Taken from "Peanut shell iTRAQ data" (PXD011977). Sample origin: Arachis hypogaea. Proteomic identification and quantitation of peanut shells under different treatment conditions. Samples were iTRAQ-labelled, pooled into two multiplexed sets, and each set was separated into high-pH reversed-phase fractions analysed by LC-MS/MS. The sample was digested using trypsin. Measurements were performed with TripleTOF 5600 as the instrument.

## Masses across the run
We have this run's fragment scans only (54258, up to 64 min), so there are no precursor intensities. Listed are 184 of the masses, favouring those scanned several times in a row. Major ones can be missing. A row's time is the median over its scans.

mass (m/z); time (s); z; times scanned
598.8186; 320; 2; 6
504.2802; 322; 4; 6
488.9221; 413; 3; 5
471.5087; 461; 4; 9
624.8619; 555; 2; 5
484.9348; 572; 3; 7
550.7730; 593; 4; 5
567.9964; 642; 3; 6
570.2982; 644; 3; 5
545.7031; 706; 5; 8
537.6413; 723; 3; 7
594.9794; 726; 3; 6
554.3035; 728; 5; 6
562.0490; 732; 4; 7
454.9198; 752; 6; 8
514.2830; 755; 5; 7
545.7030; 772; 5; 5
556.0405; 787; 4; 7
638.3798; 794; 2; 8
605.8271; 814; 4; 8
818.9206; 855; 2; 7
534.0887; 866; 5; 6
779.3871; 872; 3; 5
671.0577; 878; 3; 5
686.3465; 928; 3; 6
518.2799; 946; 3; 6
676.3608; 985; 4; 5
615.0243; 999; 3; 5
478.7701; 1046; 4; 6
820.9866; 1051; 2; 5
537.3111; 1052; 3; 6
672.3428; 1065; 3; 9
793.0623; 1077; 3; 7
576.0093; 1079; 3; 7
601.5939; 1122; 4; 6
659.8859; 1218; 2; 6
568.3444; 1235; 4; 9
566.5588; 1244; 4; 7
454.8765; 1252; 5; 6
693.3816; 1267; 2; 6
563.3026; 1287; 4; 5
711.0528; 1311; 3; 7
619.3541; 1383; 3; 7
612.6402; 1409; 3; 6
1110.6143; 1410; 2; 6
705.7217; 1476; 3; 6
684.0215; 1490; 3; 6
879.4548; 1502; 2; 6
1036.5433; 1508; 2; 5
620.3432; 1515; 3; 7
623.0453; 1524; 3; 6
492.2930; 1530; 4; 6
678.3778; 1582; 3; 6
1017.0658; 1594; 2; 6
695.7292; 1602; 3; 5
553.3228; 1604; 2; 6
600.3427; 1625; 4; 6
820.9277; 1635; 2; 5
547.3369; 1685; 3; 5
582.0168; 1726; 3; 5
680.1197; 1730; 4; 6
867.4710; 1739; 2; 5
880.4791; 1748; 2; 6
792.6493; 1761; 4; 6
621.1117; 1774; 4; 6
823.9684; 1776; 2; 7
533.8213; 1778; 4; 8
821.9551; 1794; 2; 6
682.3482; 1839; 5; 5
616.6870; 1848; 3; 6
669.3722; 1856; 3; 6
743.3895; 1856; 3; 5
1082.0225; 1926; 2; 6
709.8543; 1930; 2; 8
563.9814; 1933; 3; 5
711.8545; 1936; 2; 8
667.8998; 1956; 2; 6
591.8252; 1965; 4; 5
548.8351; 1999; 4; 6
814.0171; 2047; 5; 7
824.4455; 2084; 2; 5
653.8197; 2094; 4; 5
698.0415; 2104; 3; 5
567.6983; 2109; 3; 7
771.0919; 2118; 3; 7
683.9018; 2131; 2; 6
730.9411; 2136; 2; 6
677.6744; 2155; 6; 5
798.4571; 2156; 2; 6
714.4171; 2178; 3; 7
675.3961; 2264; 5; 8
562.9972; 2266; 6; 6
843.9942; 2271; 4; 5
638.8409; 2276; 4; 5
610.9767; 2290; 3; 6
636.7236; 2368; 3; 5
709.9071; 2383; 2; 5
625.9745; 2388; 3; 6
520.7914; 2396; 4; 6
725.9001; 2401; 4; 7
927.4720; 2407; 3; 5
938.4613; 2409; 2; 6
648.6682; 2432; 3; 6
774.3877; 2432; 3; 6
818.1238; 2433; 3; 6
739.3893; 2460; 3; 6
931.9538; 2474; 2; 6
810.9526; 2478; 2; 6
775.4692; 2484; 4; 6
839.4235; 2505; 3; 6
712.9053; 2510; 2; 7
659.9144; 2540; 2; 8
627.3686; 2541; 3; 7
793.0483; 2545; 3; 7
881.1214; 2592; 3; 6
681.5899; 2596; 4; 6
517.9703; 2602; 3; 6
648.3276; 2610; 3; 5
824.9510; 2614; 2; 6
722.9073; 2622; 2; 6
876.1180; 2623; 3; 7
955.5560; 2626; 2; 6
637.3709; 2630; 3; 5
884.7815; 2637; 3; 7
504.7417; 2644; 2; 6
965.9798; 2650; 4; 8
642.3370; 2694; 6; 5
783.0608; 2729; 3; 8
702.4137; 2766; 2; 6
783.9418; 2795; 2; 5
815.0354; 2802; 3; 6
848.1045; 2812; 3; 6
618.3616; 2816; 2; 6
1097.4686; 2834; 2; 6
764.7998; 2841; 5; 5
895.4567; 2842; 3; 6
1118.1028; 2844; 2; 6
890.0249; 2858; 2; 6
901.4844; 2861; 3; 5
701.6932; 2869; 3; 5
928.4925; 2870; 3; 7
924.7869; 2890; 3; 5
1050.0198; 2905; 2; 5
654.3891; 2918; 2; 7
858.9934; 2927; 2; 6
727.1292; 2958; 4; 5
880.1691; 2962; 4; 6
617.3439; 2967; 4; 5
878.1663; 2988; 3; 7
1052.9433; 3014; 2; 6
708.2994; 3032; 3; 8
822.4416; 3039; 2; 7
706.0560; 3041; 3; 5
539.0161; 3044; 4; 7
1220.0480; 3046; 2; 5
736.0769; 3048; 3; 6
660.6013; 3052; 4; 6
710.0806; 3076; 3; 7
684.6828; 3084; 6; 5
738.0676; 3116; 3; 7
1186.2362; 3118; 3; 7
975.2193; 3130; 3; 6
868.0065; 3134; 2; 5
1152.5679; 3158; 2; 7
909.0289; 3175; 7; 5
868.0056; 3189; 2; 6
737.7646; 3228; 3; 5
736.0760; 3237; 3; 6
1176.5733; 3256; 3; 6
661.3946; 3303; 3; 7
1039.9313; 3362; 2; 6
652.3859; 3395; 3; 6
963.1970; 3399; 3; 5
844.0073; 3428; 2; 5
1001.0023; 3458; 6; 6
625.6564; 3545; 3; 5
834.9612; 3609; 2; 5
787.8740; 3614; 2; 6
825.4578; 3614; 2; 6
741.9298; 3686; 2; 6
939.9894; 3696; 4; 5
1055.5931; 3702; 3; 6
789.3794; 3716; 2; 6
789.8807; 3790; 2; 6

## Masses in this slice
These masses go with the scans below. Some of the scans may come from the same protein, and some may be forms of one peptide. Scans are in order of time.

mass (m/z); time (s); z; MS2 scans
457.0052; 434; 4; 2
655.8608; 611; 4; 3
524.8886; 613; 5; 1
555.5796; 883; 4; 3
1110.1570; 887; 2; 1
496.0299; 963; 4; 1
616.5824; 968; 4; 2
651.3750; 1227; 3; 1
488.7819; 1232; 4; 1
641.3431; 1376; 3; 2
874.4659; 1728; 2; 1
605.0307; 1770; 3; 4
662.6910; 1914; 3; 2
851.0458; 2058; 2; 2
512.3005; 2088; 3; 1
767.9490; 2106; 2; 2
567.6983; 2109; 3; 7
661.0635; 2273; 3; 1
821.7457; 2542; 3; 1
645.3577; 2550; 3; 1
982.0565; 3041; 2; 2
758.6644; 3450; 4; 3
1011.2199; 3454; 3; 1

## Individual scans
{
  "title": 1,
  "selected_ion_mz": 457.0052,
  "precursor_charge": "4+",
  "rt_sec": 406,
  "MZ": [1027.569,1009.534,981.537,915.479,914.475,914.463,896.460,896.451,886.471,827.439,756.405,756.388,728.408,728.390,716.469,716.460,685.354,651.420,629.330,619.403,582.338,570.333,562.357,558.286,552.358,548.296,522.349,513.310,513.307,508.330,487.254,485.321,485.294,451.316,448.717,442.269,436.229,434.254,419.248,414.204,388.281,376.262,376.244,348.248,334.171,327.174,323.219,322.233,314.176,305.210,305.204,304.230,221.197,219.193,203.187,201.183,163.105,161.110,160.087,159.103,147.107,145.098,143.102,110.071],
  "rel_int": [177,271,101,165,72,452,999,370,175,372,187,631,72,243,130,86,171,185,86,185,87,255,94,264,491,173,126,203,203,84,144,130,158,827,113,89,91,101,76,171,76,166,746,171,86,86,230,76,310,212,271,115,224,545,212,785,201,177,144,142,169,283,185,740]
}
Ion assignments:
451.316,y1 +K(itraq8)
552.358,y2 +T
651.420,y3 +V
376.244,b1 +(itraq8)-A
513.310,b2 +H
570.333,b3 +G
314.176,b4^2 +G
756.388,b5 +E
827.439,b6 +A
914.463,b7 +S
981.537,y6-NH3
896.451,b7-H2O
1009.534,b8-H2O
348.248,a1
485.321,a2
110.071,imm(H)
305.210,cleaved tag
Top hit: (itraq8)-AHGGEASIM(ox)VTK(itraq8)
Probability correct: 0.99
Source protein: mannose-1-phosphate guanylyltransferase (Ahy_A03g011404, A0A445DQQ8)

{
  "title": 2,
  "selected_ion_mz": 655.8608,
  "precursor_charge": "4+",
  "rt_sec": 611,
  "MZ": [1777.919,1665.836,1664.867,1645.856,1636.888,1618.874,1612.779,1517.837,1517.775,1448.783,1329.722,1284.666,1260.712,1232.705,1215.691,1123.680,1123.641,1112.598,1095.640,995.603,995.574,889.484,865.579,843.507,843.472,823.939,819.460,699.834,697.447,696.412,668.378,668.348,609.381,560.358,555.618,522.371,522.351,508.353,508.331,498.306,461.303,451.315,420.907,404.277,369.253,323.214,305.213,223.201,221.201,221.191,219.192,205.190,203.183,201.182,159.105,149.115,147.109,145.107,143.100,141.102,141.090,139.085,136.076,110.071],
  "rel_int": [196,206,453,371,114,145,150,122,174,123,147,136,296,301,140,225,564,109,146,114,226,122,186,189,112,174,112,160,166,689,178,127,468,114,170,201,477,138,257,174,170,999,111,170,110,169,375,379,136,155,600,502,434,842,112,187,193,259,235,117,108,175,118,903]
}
Ion assignments:
451.315,y1 +K(itraq8)
522.351,y2 +A
609.381,y3 +S
696.412,y4 +S
843.472,y5 +F
369.253,b1^2 +(itraq8)-K(itraq8)
995.603,b3 +EE
498.306,b3^2
1123.641,b4 +Q
1260.712,b5 +H
420.907,b5^3
1448.783,b7 +ST
1664.867,b9 +SE
555.618,b9^3
1777.919,b10 +L
889.484,b10^2
1329.722,b6-H2O
1517.837,b8-H2O
823.939,b9-H2O^2
1232.705,a5
110.071,imm(H)
305.213,cleaved tag
Top hit: (itraq8)-K(itraq8)EEQHSTSELFSSAK(itraq8)
Probability correct: 0.99
Source protein: Uncharacterized protein (Ahy_A10g048651, A0A445B5K4)

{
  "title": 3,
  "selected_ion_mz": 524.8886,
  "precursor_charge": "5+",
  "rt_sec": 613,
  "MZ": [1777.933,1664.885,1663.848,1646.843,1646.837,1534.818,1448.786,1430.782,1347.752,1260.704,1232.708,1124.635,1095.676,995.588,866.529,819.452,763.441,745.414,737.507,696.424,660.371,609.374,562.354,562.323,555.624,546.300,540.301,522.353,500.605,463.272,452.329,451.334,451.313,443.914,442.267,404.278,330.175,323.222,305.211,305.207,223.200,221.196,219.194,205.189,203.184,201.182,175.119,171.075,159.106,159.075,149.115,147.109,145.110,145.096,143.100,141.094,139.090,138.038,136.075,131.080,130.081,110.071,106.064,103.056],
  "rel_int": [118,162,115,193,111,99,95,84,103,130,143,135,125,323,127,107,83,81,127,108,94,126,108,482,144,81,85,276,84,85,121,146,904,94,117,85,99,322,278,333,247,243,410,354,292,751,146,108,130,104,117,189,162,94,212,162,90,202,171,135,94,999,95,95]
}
Same neutral mass as scan 2, at another charge and at about the same time. The peaks in common include that scan's b7, b9, b9^3, b10, y1, y2, y3 and y4.
Ion assignments:
451.313,y1 +K(itraq8)
522.353,y2 +A
609.374,y3 +S
696.424,y4 +S
737.507,b1 +(itraq8)-K(itraq8)
995.588,b3 +EE
562.323,b4^2 +Q
1260.704,b5 +H
1347.752,b6 +S
1448.786,b7 +T
1664.885,b9 +SE
555.624,b9^3
1777.933,b10 +L
1430.782,b7-H2O
1646.843,b9-H2O
1232.708,a5
110.071,imm(H)
305.211,cleaved tag
Top hit: (itraq8)-K(itraq8)EEQHSTSELFSSAK(itraq8)
Probability correct: 0.99
Source protein: Uncharacterized protein (Ahy_A10g048651, A0A445B5K4)

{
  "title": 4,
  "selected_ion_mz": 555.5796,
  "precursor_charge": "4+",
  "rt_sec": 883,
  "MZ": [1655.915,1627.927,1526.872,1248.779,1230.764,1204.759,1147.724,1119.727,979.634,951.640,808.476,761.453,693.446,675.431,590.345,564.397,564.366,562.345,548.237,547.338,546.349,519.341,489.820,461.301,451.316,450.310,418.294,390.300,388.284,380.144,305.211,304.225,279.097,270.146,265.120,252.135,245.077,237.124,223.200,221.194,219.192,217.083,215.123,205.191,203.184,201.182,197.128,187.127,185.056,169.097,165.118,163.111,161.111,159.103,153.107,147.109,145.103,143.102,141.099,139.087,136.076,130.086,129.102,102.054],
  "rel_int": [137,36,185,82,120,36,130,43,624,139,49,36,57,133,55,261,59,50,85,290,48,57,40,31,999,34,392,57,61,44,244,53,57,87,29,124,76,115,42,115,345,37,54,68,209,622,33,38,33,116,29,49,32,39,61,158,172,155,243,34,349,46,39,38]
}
Ion assignments:
451.316,y1 +K(itraq8)
564.397,y2 +I
693.446,y3 +E
808.476,y4 +D
418.294,b1 +(itraq8)-L
547.338,b2 +E
979.634,b3 +K(itraq8)
1147.724,b5 +PA
1248.779,b6 +T
1526.872,b8 +YD
1655.915,b9 +E
675.431,y3-H2O
1230.764,b6-H2O
390.300,a1
519.341,a2
951.640,a3
1119.727,a5
169.097,internal PA
217.083,internal DE-CO
237.124,internal TY-CO
245.077,internal DE
252.135,internal PAT-H2O
265.120,internal TY
270.146,internal PAT
279.097,internal YD
380.144,internal TYD
548.237,internal PATYD
562.345,internal EK(itraq8)
102.054,imm(E)
136.076,imm(Y)
305.211,cleaved tag
Top hit: (itraq8)-LEK(itraq8)PATYDEIK(itraq8)
Probability correct: 0.99
Source protein: Glyceraldehyde-3-phosphate dehydrogenase (Ahy_B08g088981, A0A444XWG6)

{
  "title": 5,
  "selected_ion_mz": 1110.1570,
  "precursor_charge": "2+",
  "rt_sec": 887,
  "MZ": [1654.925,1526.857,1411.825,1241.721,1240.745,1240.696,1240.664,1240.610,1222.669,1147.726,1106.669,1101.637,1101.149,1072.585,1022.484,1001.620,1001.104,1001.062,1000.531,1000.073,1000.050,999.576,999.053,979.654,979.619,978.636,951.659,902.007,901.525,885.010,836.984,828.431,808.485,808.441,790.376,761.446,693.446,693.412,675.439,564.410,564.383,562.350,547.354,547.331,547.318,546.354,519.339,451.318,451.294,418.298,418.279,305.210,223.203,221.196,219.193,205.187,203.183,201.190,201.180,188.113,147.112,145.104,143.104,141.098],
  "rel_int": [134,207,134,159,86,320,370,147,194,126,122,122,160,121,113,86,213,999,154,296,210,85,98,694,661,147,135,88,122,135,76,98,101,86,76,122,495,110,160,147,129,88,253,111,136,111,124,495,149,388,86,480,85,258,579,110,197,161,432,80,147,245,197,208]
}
The same neutral mass as scan 4, at another charge and at about the same time. Recurring here: scan 4's b2, b3, b5, b8, y1, y2, y3 and y4.
Ion assignments:
451.318,y1 +K(itraq8)
564.410,y2 +I
693.446,y3 +E
808.485,y4 +D
1072.585,y6 +TY
1240.664,y8 +PA
836.984,y9^2 +K(itraq8)
901.525,y10^2 +E
418.298,b1 +(itraq8)-L
547.331,b2 +E
979.654,b3 +K(itraq8)
1147.726,b5 +PA
1411.825,b7 +TY
1526.857,b8 +D
885.010,b10^2 +EI
675.439,y3-H2O
1222.669,y8-H2O
519.339,a2
951.659,a3
1101.149,p-H2O^2
1101.637,p-NH3^2
305.210,cleaved tag
Top hit: (itraq8)-LEK(itraq8)PATYDEIK(itraq8)
Probability correct: 0.99
Source protein: Glyceraldehyde-3-phosphate dehydrogenase (Ahy_B08g088981, A0A444XWG6)

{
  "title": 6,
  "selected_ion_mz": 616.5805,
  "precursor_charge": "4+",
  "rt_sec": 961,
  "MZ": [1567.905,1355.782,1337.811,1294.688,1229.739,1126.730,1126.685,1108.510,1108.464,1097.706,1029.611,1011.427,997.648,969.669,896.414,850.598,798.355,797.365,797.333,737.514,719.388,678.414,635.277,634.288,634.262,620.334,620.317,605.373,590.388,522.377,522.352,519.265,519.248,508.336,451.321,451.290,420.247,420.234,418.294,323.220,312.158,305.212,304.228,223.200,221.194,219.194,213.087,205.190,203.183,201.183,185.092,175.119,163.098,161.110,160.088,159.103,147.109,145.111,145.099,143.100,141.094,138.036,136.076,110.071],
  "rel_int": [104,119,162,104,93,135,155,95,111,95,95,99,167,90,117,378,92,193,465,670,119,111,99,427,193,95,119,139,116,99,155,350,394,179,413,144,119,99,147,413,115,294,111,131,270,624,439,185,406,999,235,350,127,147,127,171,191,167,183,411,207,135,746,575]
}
Ion assignments:
175.119,y1 +R
519.248,y4 +NTE
634.288,y5 +N(deam)
797.333,y6 +Y
896.414,y7 +V
1011.427,y8 +D
1108.510,y9 +P
737.514,b1 +(itraq8)-K(itraq8)
850.598,b2 +I
997.648,b3 +F
1126.730,b4 +E
678.414,b6^2 +TQ
1567.905,b8 +PD
798.355,y13-H2O^2
605.373,b5-H2O^2
1337.811,b6-H2O
969.669,a3
312.158,internal PDV
136.076,imm(Y)
305.212,cleaved tag
Top hit: (itraq8)-K(itraq8)IFETQPDVYN(deam)NTER
Probability correct: 0.95
Source protein: Xylulose kinase (Ahy_A08g038662, A0A445BUD3)

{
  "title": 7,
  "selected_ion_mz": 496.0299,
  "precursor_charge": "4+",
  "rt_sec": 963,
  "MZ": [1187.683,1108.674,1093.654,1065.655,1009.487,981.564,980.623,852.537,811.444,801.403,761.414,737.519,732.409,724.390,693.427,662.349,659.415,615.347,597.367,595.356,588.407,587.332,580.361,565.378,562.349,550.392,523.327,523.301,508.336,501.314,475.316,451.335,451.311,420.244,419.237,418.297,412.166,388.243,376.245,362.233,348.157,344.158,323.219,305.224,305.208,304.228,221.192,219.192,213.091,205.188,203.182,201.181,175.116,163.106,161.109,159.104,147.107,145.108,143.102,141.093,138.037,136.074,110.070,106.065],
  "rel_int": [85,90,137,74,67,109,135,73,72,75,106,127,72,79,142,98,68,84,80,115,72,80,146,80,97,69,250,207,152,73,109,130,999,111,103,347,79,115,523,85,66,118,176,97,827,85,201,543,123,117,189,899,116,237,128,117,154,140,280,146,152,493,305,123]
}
Ion assignments: no assignments
Top hit: unknown

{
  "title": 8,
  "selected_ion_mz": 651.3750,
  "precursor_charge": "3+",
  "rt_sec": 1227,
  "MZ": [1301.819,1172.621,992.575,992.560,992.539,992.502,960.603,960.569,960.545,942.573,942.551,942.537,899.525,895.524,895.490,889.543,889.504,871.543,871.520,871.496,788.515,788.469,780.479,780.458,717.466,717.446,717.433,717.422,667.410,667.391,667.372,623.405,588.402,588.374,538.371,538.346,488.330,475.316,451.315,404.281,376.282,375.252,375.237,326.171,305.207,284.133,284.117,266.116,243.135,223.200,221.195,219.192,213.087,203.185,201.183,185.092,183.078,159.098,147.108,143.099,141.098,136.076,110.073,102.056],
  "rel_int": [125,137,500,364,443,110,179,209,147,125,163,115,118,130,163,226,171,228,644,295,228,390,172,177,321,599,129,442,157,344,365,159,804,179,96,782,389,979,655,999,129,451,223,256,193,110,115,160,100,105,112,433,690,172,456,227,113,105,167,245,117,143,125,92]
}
Ion assignments:
451.315,y1 +K(itraq8)
538.346,y2 +S
667.391,y3 +E
780.479,y4 +L
895.490,y5 +D
992.560,y6 +P
404.281,b1 +(itraq8)-V
475.316,b2 +A
588.402,b3 +L
717.446,b4 +E
788.469,b5 +A
889.543,b6 +T
960.569,b7 +A
871.520,b6-H2O
942.551,b7-H2O
376.282,a1
185.092,internal PD-CO
213.087,internal PD
243.135,internal LE
326.171,internal PDL
102.056,imm(E)
Top hit: (itraq8)-VALEATAPDLESK(itraq8)
Probability correct: 0.99
Source protein: Xylulose kinase (Ahy_A08g038662, A0A445BUD3)

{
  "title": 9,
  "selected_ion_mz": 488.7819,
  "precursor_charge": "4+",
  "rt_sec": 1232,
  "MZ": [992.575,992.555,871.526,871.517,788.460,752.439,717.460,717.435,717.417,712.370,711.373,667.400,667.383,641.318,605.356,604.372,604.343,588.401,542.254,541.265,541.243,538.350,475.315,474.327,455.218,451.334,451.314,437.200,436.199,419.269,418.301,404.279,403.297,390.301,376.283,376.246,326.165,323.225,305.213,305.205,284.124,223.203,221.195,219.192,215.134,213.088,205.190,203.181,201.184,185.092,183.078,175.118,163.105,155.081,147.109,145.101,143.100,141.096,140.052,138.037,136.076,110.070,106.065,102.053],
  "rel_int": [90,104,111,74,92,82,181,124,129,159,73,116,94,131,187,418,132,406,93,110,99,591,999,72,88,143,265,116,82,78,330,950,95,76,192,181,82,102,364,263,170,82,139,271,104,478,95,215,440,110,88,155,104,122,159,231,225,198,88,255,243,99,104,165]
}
Same neutral mass as scan 8, at another charge and at about the same time. The peaks in common include scan 8's b1, b2, b3, b4, y1, y2, y3 and y6.
Ion assignments:
451.314,y1 +K(itraq8)
538.350,y2 +S
667.400,y3 +E
992.555,y6 +PDL
404.279,b1 +(itraq8)-V
475.315,b2 +A
588.401,b3 +L
717.435,b4 +E
871.517,b6-H2O
376.283,a1
284.124,internal APD
102.053,imm(E)
305.213,cleaved tag
Top hit: (itraq8)-VALEATAPDLESK(itraq8)
Probability correct: 0.99
Source protein: Xylulose kinase (Ahy_A08g038662, A0A445BUD3)

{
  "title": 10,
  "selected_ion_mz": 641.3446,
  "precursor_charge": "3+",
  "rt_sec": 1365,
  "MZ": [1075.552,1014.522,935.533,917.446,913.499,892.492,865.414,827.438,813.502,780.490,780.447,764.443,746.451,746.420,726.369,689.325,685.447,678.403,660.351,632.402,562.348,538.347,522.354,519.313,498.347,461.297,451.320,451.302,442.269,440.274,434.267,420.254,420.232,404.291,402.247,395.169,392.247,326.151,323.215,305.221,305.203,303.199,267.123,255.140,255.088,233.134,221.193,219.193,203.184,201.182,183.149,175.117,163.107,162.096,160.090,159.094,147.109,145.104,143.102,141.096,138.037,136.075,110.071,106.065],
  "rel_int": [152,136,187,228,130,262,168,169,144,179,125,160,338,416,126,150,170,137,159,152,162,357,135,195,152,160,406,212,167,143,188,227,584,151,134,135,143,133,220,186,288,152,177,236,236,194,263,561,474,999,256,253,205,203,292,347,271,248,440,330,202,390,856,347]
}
Ion assignments:
175.117,y1 +R
498.347,y4 +ILP
764.443,y6 +HE
892.492,y8 +GA
420.232,b1 +(itraq8)-D
689.325,b4 +PDG
917.446,b6 +LD
255.140,y2-NH3
746.420,y6-H2O
392.247,a1
110.071,imm(H)
Top hit: (itraq8)-DPDGLDIGAHEILPR
Probability correct: 0.90
Source protein: Uncharacterized protein (Ahy_A02g008350, A0A445EE91)

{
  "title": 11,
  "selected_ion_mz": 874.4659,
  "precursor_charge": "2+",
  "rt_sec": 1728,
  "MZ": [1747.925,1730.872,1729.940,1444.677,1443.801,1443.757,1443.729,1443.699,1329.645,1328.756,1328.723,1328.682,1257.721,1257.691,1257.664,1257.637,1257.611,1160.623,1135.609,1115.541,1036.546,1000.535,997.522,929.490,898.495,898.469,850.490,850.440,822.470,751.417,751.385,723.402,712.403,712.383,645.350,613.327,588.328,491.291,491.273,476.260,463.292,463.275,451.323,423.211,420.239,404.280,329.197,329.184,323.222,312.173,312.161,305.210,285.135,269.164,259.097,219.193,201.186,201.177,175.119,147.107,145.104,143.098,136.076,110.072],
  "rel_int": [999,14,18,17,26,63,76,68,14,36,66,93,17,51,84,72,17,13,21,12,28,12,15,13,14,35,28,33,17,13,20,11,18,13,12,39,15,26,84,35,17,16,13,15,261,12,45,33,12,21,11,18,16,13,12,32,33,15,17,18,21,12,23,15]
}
Ion assignments:
175.119,y1 +R
329.197,y3 +PG
476.260,y4 +F
613.327,y5 +H
712.383,y6 +V
898.469,y7 +W
997.522,y8 +V
1160.623,y9 +Y
1257.664,y10 +P
1328.682,y11 +A
420.239,b1 +(itraq8)-D
491.273,b2 +A
588.328,b3 +P
751.385,b4 +Y
1036.546,b6 +VW
1135.609,b7 +V
312.161,y3-NH3
463.275,a2
723.402,a4
1747.925,p
423.211,internal WVH
110.072,imm(H)
136.076,imm(Y)
305.210,cleaved tag
Top hit: (itraq8)-DAPYVWVHFPGR
Probability correct: 0.99
Source protein: Aminotransferase class I/classII large domain-containing protein (Ahy_A02g005786, A0A445E7W0)

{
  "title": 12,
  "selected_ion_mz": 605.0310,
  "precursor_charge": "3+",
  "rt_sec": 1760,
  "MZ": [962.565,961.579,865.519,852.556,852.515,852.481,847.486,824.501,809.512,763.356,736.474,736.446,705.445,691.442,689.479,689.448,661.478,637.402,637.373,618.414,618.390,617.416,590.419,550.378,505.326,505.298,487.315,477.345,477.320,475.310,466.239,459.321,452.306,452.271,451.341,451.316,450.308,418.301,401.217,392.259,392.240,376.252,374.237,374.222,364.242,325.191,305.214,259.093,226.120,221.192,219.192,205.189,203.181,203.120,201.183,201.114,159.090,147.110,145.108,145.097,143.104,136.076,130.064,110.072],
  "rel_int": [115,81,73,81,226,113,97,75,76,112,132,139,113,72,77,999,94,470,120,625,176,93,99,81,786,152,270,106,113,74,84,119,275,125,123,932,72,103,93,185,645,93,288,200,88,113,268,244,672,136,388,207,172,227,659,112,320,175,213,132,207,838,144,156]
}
Ion assignments:
451.316,y1 +K(itraq8)
637.402,y2 +W
736.474,y3 +V
961.579,y5 +PQ
392.240,b1 +(itraq8)-S
505.326,b2 +I
618.414,b3 +I
689.448,b4 +A
852.515,b5 +Y
847.486,y4-NH3
487.315,b2-H2O
590.419,a3
226.120,internal PQ
136.076,imm(Y)
159.090,imm(W)
305.214,cleaved tag
Top hit: (itraq8)-SIIAYPQVWK(itraq8)
Probability correct: 0.99
Source protein: Uncharacterized protein (Ahy_A02g008350, A0A445EE91)

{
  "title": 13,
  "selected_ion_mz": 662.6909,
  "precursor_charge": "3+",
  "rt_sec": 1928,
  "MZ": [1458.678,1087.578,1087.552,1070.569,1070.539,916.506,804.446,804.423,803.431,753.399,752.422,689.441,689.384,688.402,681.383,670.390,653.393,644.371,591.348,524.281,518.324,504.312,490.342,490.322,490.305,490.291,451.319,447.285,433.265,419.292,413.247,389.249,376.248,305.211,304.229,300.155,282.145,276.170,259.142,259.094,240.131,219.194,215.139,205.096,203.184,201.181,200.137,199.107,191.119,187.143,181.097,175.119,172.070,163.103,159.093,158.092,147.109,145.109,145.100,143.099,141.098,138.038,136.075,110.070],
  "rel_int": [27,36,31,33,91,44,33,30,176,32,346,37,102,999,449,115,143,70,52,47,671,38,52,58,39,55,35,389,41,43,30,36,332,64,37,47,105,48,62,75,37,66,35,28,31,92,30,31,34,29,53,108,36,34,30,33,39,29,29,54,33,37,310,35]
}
Ion assignments:
175.119,y1 +R
276.170,y2 +T
389.249,y3 +I
490.305,y4 +T
591.348,y5 +T
688.402,y6 +P
803.431,y7 +D
916.506,y8 +I
1087.578,y10 +GN
376.248,b1 +(itraq8)-A
447.285,b2 +A
518.324,b3 +A
681.383,b4 +Y
752.422,b5 +A
1070.569,b8 +FGN
158.092,y1-NH3
259.142,y2-NH3
670.390,y6-H2O
1070.539,y10-NH3
419.292,a2
490.322,a3
653.393,a4
172.070,internal GN
181.097,internal PT-H2O
187.143,internal TI-CO
199.107,internal PT
205.096,internal FG
215.139,internal TI
282.145,internal PTT-H2O
300.155,internal PTT
136.075,imm(Y)
305.211,cleaved tag
Top hit: (itraq8)-AAAYAFGNIDPTTITR
Probability correct: 0.99
Source protein: Protein MEMO1 (Ahy_A08g040935, A0A444XX95)

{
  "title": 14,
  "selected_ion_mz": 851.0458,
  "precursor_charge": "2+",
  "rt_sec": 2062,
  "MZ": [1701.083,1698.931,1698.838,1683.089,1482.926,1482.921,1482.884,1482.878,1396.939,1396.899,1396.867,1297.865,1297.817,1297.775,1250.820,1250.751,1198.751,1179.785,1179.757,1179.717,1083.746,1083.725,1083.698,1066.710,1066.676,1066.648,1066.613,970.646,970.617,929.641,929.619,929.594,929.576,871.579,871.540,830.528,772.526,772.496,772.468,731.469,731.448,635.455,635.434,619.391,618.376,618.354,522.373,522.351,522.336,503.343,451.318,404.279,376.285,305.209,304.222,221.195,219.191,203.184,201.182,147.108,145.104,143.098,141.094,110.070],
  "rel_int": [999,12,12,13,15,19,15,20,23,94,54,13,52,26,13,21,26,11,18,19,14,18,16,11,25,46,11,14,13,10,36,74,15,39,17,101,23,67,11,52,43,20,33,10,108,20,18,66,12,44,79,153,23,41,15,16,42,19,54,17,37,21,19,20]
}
Ion assignments:
451.318,y1 +K(itraq8)
522.351,y2 +A
635.434,y3 +I
772.496,y4 +H
871.579,y5 +V
970.646,y6 +V
1083.725,y7 +L
1198.751,y8 +D
1297.817,y9 +V
404.279,b1 +(itraq8)-V
503.343,b2 +V
618.376,b3 +D
731.469,b4 +L
830.528,b5 +V
929.594,b6 +V
1066.648,b7 +H
1179.757,b8 +I
1066.676,y7-NH3
376.285,a1
1701.083,p
110.070,imm(H)
Top hit: (itraq8)-VVDLVVHIAK(itraq8)
Probability correct: 0.99
Source protein: Glyceraldehyde-3-phosphate dehydrogenase (Ahy_B08g088981, A0A444XWG6)

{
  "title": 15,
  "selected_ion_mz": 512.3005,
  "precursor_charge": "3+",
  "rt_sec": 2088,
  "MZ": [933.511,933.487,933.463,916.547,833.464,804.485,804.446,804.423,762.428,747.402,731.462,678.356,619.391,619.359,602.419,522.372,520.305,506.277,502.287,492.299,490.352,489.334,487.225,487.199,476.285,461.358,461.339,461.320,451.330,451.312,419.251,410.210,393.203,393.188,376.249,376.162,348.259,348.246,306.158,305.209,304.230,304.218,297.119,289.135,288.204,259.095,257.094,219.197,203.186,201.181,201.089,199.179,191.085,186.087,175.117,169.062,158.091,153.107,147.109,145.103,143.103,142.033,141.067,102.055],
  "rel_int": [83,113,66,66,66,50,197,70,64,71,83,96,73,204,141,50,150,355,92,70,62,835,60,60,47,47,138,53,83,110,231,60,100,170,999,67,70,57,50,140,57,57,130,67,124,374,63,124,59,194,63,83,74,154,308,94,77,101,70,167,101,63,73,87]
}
Ion assignments:
175.117,y1 +R
306.158,y2 +M
393.188,y3 +S
506.277,y4 +L
619.359,y5 +L
804.446,y7 +GQ
933.487,y8 +E
376.249,b1 +(itraq8)-A
489.334,b2 +L
602.419,b3 +I
731.462,b4 +E
916.547,b6 +GQ
158.091,y1-NH3
289.135,y2-NH3
376.162,y3-NH3
348.259,a1
461.339,a2
186.087,internal GQ
102.055,imm(E)
Top hit: (itraq8)-ALIEGQLLSMR
Probability correct: 0.99
Source protein: Xylulose kinase (Ahy_A08g038662, A0A445BUD3)

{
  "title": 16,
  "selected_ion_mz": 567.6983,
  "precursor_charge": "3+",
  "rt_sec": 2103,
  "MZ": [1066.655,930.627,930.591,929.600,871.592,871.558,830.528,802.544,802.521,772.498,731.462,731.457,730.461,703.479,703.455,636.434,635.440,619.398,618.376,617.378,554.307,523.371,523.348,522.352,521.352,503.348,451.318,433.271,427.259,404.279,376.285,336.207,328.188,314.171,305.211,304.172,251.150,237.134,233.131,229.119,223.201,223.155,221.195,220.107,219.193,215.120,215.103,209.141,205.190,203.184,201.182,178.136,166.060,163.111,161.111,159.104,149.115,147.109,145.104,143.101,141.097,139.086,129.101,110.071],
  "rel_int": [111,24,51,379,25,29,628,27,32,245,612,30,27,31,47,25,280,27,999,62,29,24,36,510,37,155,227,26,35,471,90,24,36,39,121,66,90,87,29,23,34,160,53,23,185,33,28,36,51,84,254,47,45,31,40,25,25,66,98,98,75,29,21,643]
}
Same neutral mass as scan 14, at another charge. The peaks in common include scan 14's b4, b5, b6, b7, y1, y2, y3 and y4.
Ion assignments:
451.318,y1 +K(itraq8)
522.352,y2 +A
635.440,y3 +I
772.498,y4 +H
871.558,y5 +V
404.279,b1 +(itraq8)-V
503.348,b2 +V
618.376,b3 +D
731.462,b4 +L
830.528,b5 +V
929.600,b6 +V
1066.655,b7 +H
376.285,a1
209.141,internal VH-CO
215.103,internal VD
223.155,internal HI-CO
229.119,internal DL
237.134,internal VH
251.150,internal HI
328.188,internal VDL
110.071,imm(H)
305.211,cleaved tag
Top hit: (itraq8)-VVDLVVHIAK(itraq8)
Probability correct: 0.99
Source protein: Glyceraldehyde-3-phosphate dehydrogenase (Ahy_B08g088981, A0A444XWG6)

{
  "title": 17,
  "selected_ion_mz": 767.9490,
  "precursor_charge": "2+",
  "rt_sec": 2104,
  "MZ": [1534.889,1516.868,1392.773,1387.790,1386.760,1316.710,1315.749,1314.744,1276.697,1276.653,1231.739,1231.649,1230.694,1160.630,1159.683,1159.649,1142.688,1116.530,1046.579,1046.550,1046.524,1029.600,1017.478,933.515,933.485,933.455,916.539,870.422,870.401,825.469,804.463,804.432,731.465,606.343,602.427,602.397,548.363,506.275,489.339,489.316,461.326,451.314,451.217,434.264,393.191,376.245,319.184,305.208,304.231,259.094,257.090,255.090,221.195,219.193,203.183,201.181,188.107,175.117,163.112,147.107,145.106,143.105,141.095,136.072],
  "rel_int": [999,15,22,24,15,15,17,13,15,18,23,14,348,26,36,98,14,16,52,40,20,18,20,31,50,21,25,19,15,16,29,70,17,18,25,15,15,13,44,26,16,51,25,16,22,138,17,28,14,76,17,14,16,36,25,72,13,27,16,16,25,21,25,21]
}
Same neutral mass as scan 15, at another charge and at about the same time. Recurring here: that scan's b3, b4, b6, y1, y3, y4, y7 and y8.
Ion assignments:
175.117,y1 +R
393.191,y3 +SM
506.275,y4 +L
804.432,y7 +GQL
933.485,y8 +E
1046.579,y9 +I
1159.649,y10 +L
376.245,b1 +(itraq8)-A
489.339,b2 +L
602.427,b3 +I
731.465,b4 +E
916.539,b6 +GQ
1142.688,b8 +LL
1534.889,p
Top hit: (itraq8)-ALIEGQLLSMR
Probability correct: 0.99
Source protein: Xylulose kinase (Ahy_A08g038662, A0A445BUD3)

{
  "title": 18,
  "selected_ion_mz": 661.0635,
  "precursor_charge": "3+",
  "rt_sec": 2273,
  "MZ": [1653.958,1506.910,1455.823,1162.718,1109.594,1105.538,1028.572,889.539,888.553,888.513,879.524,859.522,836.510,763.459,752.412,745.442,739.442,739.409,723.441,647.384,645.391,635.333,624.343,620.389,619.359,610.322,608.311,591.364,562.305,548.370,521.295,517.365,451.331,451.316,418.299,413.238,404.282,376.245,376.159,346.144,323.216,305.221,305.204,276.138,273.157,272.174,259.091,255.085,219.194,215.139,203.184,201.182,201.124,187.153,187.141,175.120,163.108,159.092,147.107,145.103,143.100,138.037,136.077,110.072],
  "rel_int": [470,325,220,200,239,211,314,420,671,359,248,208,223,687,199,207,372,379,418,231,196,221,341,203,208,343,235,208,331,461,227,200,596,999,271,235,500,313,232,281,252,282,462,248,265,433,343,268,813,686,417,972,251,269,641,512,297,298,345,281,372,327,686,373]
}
Ion assignments:
175.120,y1 +R
591.364,y5
888.513,y8 +PVT
1506.910,y11 +GEK(itraq8)
1653.958,y12 +F
215.139,b2 +TL
645.391,b9^2
745.442,b11^2 +TV
187.141,a2
Top hit: TLLFGEK(itraq8)PVTVFGIR
Probability correct: 0.75
Source protein: Glyceraldehyde-3-phosphate dehydrogenase (Ahy_B08g088981, A0A444XWG6), if the peptide is right

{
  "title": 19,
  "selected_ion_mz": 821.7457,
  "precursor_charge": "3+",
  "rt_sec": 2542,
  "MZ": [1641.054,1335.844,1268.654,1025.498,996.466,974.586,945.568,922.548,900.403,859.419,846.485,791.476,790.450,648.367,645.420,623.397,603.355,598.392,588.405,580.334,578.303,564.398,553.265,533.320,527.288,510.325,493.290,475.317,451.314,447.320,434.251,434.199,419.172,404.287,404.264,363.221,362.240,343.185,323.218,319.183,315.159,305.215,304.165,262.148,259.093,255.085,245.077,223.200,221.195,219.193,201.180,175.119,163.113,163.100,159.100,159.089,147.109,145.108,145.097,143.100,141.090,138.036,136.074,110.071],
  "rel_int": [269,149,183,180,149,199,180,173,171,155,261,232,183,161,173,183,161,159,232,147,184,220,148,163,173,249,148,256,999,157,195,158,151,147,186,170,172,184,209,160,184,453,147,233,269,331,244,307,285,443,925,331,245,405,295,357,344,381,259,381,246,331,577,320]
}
Ion assignments:
175.119,y1 +R
262.148,y2 +S
434.199,y4 +GD
362.240,b1 +(itraq8)-G
475.317,b2 +I
588.405,b3 +L
645.420,b4 +G
1268.654,b9
447.320,a2
136.074,imm(Y)
305.215,cleaved tag
Top hit: (itraq8)-GILGYTEDDVVSTDFLGDSR
Probability correct: 0.90
Source protein: a variant or close relative of Glyceraldehyde-3-phosphate dehydrogenase (Ahy_B08g088981, A0A444XWG6)

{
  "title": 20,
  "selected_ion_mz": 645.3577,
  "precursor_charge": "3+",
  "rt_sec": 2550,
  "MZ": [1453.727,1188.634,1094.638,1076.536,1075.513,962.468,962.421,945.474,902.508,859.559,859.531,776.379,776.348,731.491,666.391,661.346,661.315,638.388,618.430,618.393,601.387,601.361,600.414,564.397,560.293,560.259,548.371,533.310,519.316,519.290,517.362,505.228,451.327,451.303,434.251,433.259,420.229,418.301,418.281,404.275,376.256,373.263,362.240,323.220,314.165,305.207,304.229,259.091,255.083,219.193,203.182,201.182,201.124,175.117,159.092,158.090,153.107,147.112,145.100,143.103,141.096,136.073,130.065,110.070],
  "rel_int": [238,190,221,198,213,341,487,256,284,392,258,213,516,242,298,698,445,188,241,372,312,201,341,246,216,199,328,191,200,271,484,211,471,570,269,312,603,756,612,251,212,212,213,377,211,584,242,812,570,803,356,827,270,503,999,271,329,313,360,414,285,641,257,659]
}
Ion assignments:
175.117,y1 +R
661.315,y6
776.348,y7 +D
962.421,y8 +W
1075.513,y9 +I
418.301,b1 +(itraq8)-L
517.362,b2 +V
731.491,b4 +TL
859.559,b5 +Q
158.090,y1-NH3
159.092,imm(W)
Top hit: (itraq8)-LVTLQIWDTAGQER
Probability correct: 0.99
Source protein: Ras-related protein Rab7 (Ahy_A09g041602, A0A445BD97)

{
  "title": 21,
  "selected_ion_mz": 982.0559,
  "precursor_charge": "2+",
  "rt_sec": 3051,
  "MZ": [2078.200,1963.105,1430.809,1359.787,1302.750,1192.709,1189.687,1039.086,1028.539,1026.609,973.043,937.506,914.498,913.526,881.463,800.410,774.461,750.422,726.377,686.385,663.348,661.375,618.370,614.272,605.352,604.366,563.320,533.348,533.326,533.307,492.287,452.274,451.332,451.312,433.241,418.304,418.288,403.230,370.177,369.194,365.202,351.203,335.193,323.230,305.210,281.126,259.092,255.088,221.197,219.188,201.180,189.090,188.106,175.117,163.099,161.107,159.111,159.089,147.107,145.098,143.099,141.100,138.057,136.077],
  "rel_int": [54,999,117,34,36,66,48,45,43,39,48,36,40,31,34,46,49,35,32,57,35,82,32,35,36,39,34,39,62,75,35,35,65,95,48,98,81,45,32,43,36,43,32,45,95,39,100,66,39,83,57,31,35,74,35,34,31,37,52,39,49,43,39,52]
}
Ion assignments:
175.117,y1 +R
403.230,y3 +LN(deam)
686.385,y6 +PSV
800.410,y7 +N
913.526,y8 +L
1026.609,y9 +L
1302.750,y11 +IY
1359.787,y12 +G
1430.809,y13 +A
418.304,b1 +(itraq8)-I
533.326,b2 +N(deam)
604.366,b3 +A
661.375,b4 +G
774.461,b5 +I
973.043,p-H2O^2
136.077,imm(Y)
Top hit: (itraq8)-IN(deam)AGIYLLNPSVLN(deam)R
Probability correct: 0.99
Source protein: mannose-1-phosphate guanylyltransferase (Ahy_A03g011404, A0A445DQQ8)

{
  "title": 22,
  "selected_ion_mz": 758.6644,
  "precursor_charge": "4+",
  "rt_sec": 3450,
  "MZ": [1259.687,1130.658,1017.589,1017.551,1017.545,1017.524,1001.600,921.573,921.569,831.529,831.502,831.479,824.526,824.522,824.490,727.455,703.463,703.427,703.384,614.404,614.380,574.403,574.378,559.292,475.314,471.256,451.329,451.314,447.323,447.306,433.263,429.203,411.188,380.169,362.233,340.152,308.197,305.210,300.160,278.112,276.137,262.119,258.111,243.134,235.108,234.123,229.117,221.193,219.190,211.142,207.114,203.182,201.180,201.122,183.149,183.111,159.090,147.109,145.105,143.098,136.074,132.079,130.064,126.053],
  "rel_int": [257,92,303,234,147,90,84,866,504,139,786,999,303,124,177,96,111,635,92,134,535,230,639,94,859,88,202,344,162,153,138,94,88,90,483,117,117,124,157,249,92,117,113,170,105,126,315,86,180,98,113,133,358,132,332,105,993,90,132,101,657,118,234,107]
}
Ion assignments:
451.314,y1 +K(itraq8)
614.380,y2 +Y
727.455,y3 +I
824.522,y4 +P
921.573,y5 +P
362.233,b1 +(itraq8)-G
475.314,b2 +L
574.378,b3 +V
703.427,b4 +E
831.479,b5 +Q
1017.551,b6 +W
1130.658,b7 +L
1259.687,b8 +E
447.323,a2
183.149,internal PI-CO
201.122,internal VE-CO
207.114,internal AY-CO
211.142,internal PI
229.117,internal VE
234.123,internal NF-CO
235.108,internal AY
243.134,internal LE
262.119,internal NF
278.112,internal YN
308.197,internal PPI
471.256,internal PPIY
136.074,imm(Y)
159.090,imm(W)
305.210,cleaved tag
Top hit: (itraq8)-GLVEQWLEVEAYNFQPPIYK(itraq8)
Probability correct: 0.99
Source protein: glutathione transferase (Ahy_B10g101457, A0A444WZJ4)

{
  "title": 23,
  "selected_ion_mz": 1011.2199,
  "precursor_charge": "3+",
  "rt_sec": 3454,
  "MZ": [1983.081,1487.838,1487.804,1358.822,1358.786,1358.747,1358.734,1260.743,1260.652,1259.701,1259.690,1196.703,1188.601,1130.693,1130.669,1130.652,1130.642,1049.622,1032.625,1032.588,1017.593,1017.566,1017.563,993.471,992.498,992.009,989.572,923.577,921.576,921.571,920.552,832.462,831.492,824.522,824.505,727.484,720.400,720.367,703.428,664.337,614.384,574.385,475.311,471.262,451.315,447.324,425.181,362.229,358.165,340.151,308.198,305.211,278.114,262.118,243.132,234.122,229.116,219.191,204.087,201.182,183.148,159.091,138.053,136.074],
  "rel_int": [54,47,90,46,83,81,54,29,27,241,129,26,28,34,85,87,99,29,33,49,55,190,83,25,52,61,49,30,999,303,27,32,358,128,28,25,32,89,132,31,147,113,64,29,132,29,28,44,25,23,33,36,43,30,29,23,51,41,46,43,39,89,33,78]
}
The same neutral mass as scan 22, at another charge and at about the same time. Shared peaks include that scan's b5, b6, b7, b8, y1, y2, y4 and y5.
Ion assignments:
451.315,y1 +K(itraq8)
614.384,y2 +Y
824.522,y4 +PI
921.571,y5 +P
1049.622,y6 +Q
1196.703,y7 +F
362.229,b1 +(itraq8)-G
475.311,b2 +L
574.385,b3 +V
703.428,b4 +E
831.492,b5 +Q
1017.566,b6 +W
1130.652,b7 +L
1259.690,b8 +E
1358.747,b9 +V
1487.804,b10 +E
1032.588,y6-NH3
447.324,a2
989.572,a6
229.116,internal VE
234.122,internal NF-CO
243.132,internal LE
262.118,internal NF
278.114,internal YN
308.198,internal PPI
425.181,internal YNF
471.262,internal PPIY
136.074,imm(Y)
159.091,imm(W)
305.211,cleaved tag
Top hit: (itraq8)-GLVEQWLEVEAYNFQPPIYK(itraq8)
Probability correct: 0.99
Source protein: glutathione transferase (Ahy_B10g101457, A0A444WZJ4)

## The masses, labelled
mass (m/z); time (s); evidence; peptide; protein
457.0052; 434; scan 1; (itraq8)-AHGGEASIM(ox)VTK(itraq8); mannose-1-phosphate guanylyltransferase (A0A445DQQ8)
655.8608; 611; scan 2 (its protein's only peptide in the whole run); (itraq8)-K(itraq8)EEQHSTSELFSSAK(itraq8); Uncharacterized protein (A0A445B5K4) (rests on one peptide)
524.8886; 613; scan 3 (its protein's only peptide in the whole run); (itraq8)-K(itraq8)EEQHSTSELFSSAK(itraq8); Uncharacterized protein (A0A445B5K4) (rests on one peptide)
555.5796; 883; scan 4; (itraq8)-LEK(itraq8)PATYDEIK(itraq8); Glyceraldehyde-3-phosphate dehydrogenase (A0A444XWG6)
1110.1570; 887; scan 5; (itraq8)-LEK(itraq8)PATYDEIK(itraq8); Glyceraldehyde-3-phosphate dehydrogenase (A0A444XWG6)
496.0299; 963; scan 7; unlabelled; -
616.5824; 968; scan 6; (itraq8)-K(itraq8)IFETQPDVYN(deam)NTER; Xylulose kinase (A0A445BUD3)
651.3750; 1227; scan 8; (itraq8)-VALEATAPDLESK(itraq8); Xylulose kinase (A0A445BUD3)
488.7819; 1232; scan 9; (itraq8)-VALEATAPDLESK(itraq8); Xylulose kinase (A0A445BUD3)
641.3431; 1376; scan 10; (itraq8)-DPDGLDIGAHEILPR; Uncharacterized protein (A0A445EE91)
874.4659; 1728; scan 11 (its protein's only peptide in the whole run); (itraq8)-DAPYVWVHFPGR; Aminotransferase class I/classII large domain-containing protein (A0A445E7W0) (rests on one peptide)
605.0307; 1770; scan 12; (itraq8)-SIIAYPQVWK(itraq8); Uncharacterized protein (A0A445EE91)
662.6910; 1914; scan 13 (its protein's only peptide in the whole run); (itraq8)-AAAYAFGNIDPTTITR; Protein MEMO1 (A0A444XX95) (rests on one peptide)
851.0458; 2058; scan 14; (itraq8)-VVDLVVHIAK(itraq8); Glyceraldehyde-3-phosphate dehydrogenase (A0A444XWG6)
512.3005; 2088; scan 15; (itraq8)-ALIEGQLLSMR; Xylulose kinase (A0A445BUD3)
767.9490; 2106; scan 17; (itraq8)-ALIEGQLLSMR; Xylulose kinase (A0A445BUD3)
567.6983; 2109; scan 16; (itraq8)-VVDLVVHIAK(itraq8); Glyceraldehyde-3-phosphate dehydrogenase (A0A444XWG6)
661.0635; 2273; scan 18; TLLFGEK(itraq8)PVTVFGIR (uncertain); Glyceraldehyde-3-phosphate dehydrogenase (A0A444XWG6), if the peptide is right
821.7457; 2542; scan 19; (itraq8)-GILGYTEDDVVSTDFLGDSR; a variant or close relative of Glyceraldehyde-3-phosphate dehydrogenase (A0A444XWG6)
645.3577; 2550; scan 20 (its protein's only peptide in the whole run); (itraq8)-LVTLQIWDTAGQER; Ras-related protein Rab7 (A0A445BD97) (rests on one peptide)
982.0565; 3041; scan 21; (itraq8)-IN(deam)AGIYLLNPSVLN(deam)R; mannose-1-phosphate guanylyltransferase (A0A445DQQ8)
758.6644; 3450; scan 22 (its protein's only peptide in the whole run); (itraq8)-GLVEQWLEVEAYNFQPPIYK(itraq8); glutathione transferase (A0A444WZJ4) (rests on one peptide)
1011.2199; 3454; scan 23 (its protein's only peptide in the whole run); (itraq8)-GLVEQWLEVEAYNFQPPIYK(itraq8); glutathione transferase (A0A444WZJ4) (rests on one peptide)

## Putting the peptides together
- Scans 1 and 21: 2 peptides of mannose-1-phosphate guanylyltransferase (Ahy_A03g011404, A0A445DQQ8). These scans cover residues 127-138 and 172-186 of its 361 residues.
- Scans 4, 5, 14, 16 and 19: 3 peptides of Glyceraldehyde-3-phosphate dehydrogenase (Ahy_B08g088981, A0A444XWG6) or of its close relatives. Scan 18 may belong here too.
- Scans 6, 8, 9, 15 and 17: 3 peptides of Xylulose kinase (Ahy_A08g038662, A0A445BUD3). These scans cover residues 182-196, 236-248 and 427-437 of its 559 residues.
- Scans 10 and 12: 2 peptides of Uncharacterized protein (Ahy_A02g008350, A0A445EE91). These scans cover residues 383-392 and 435-449 of its 458 residues.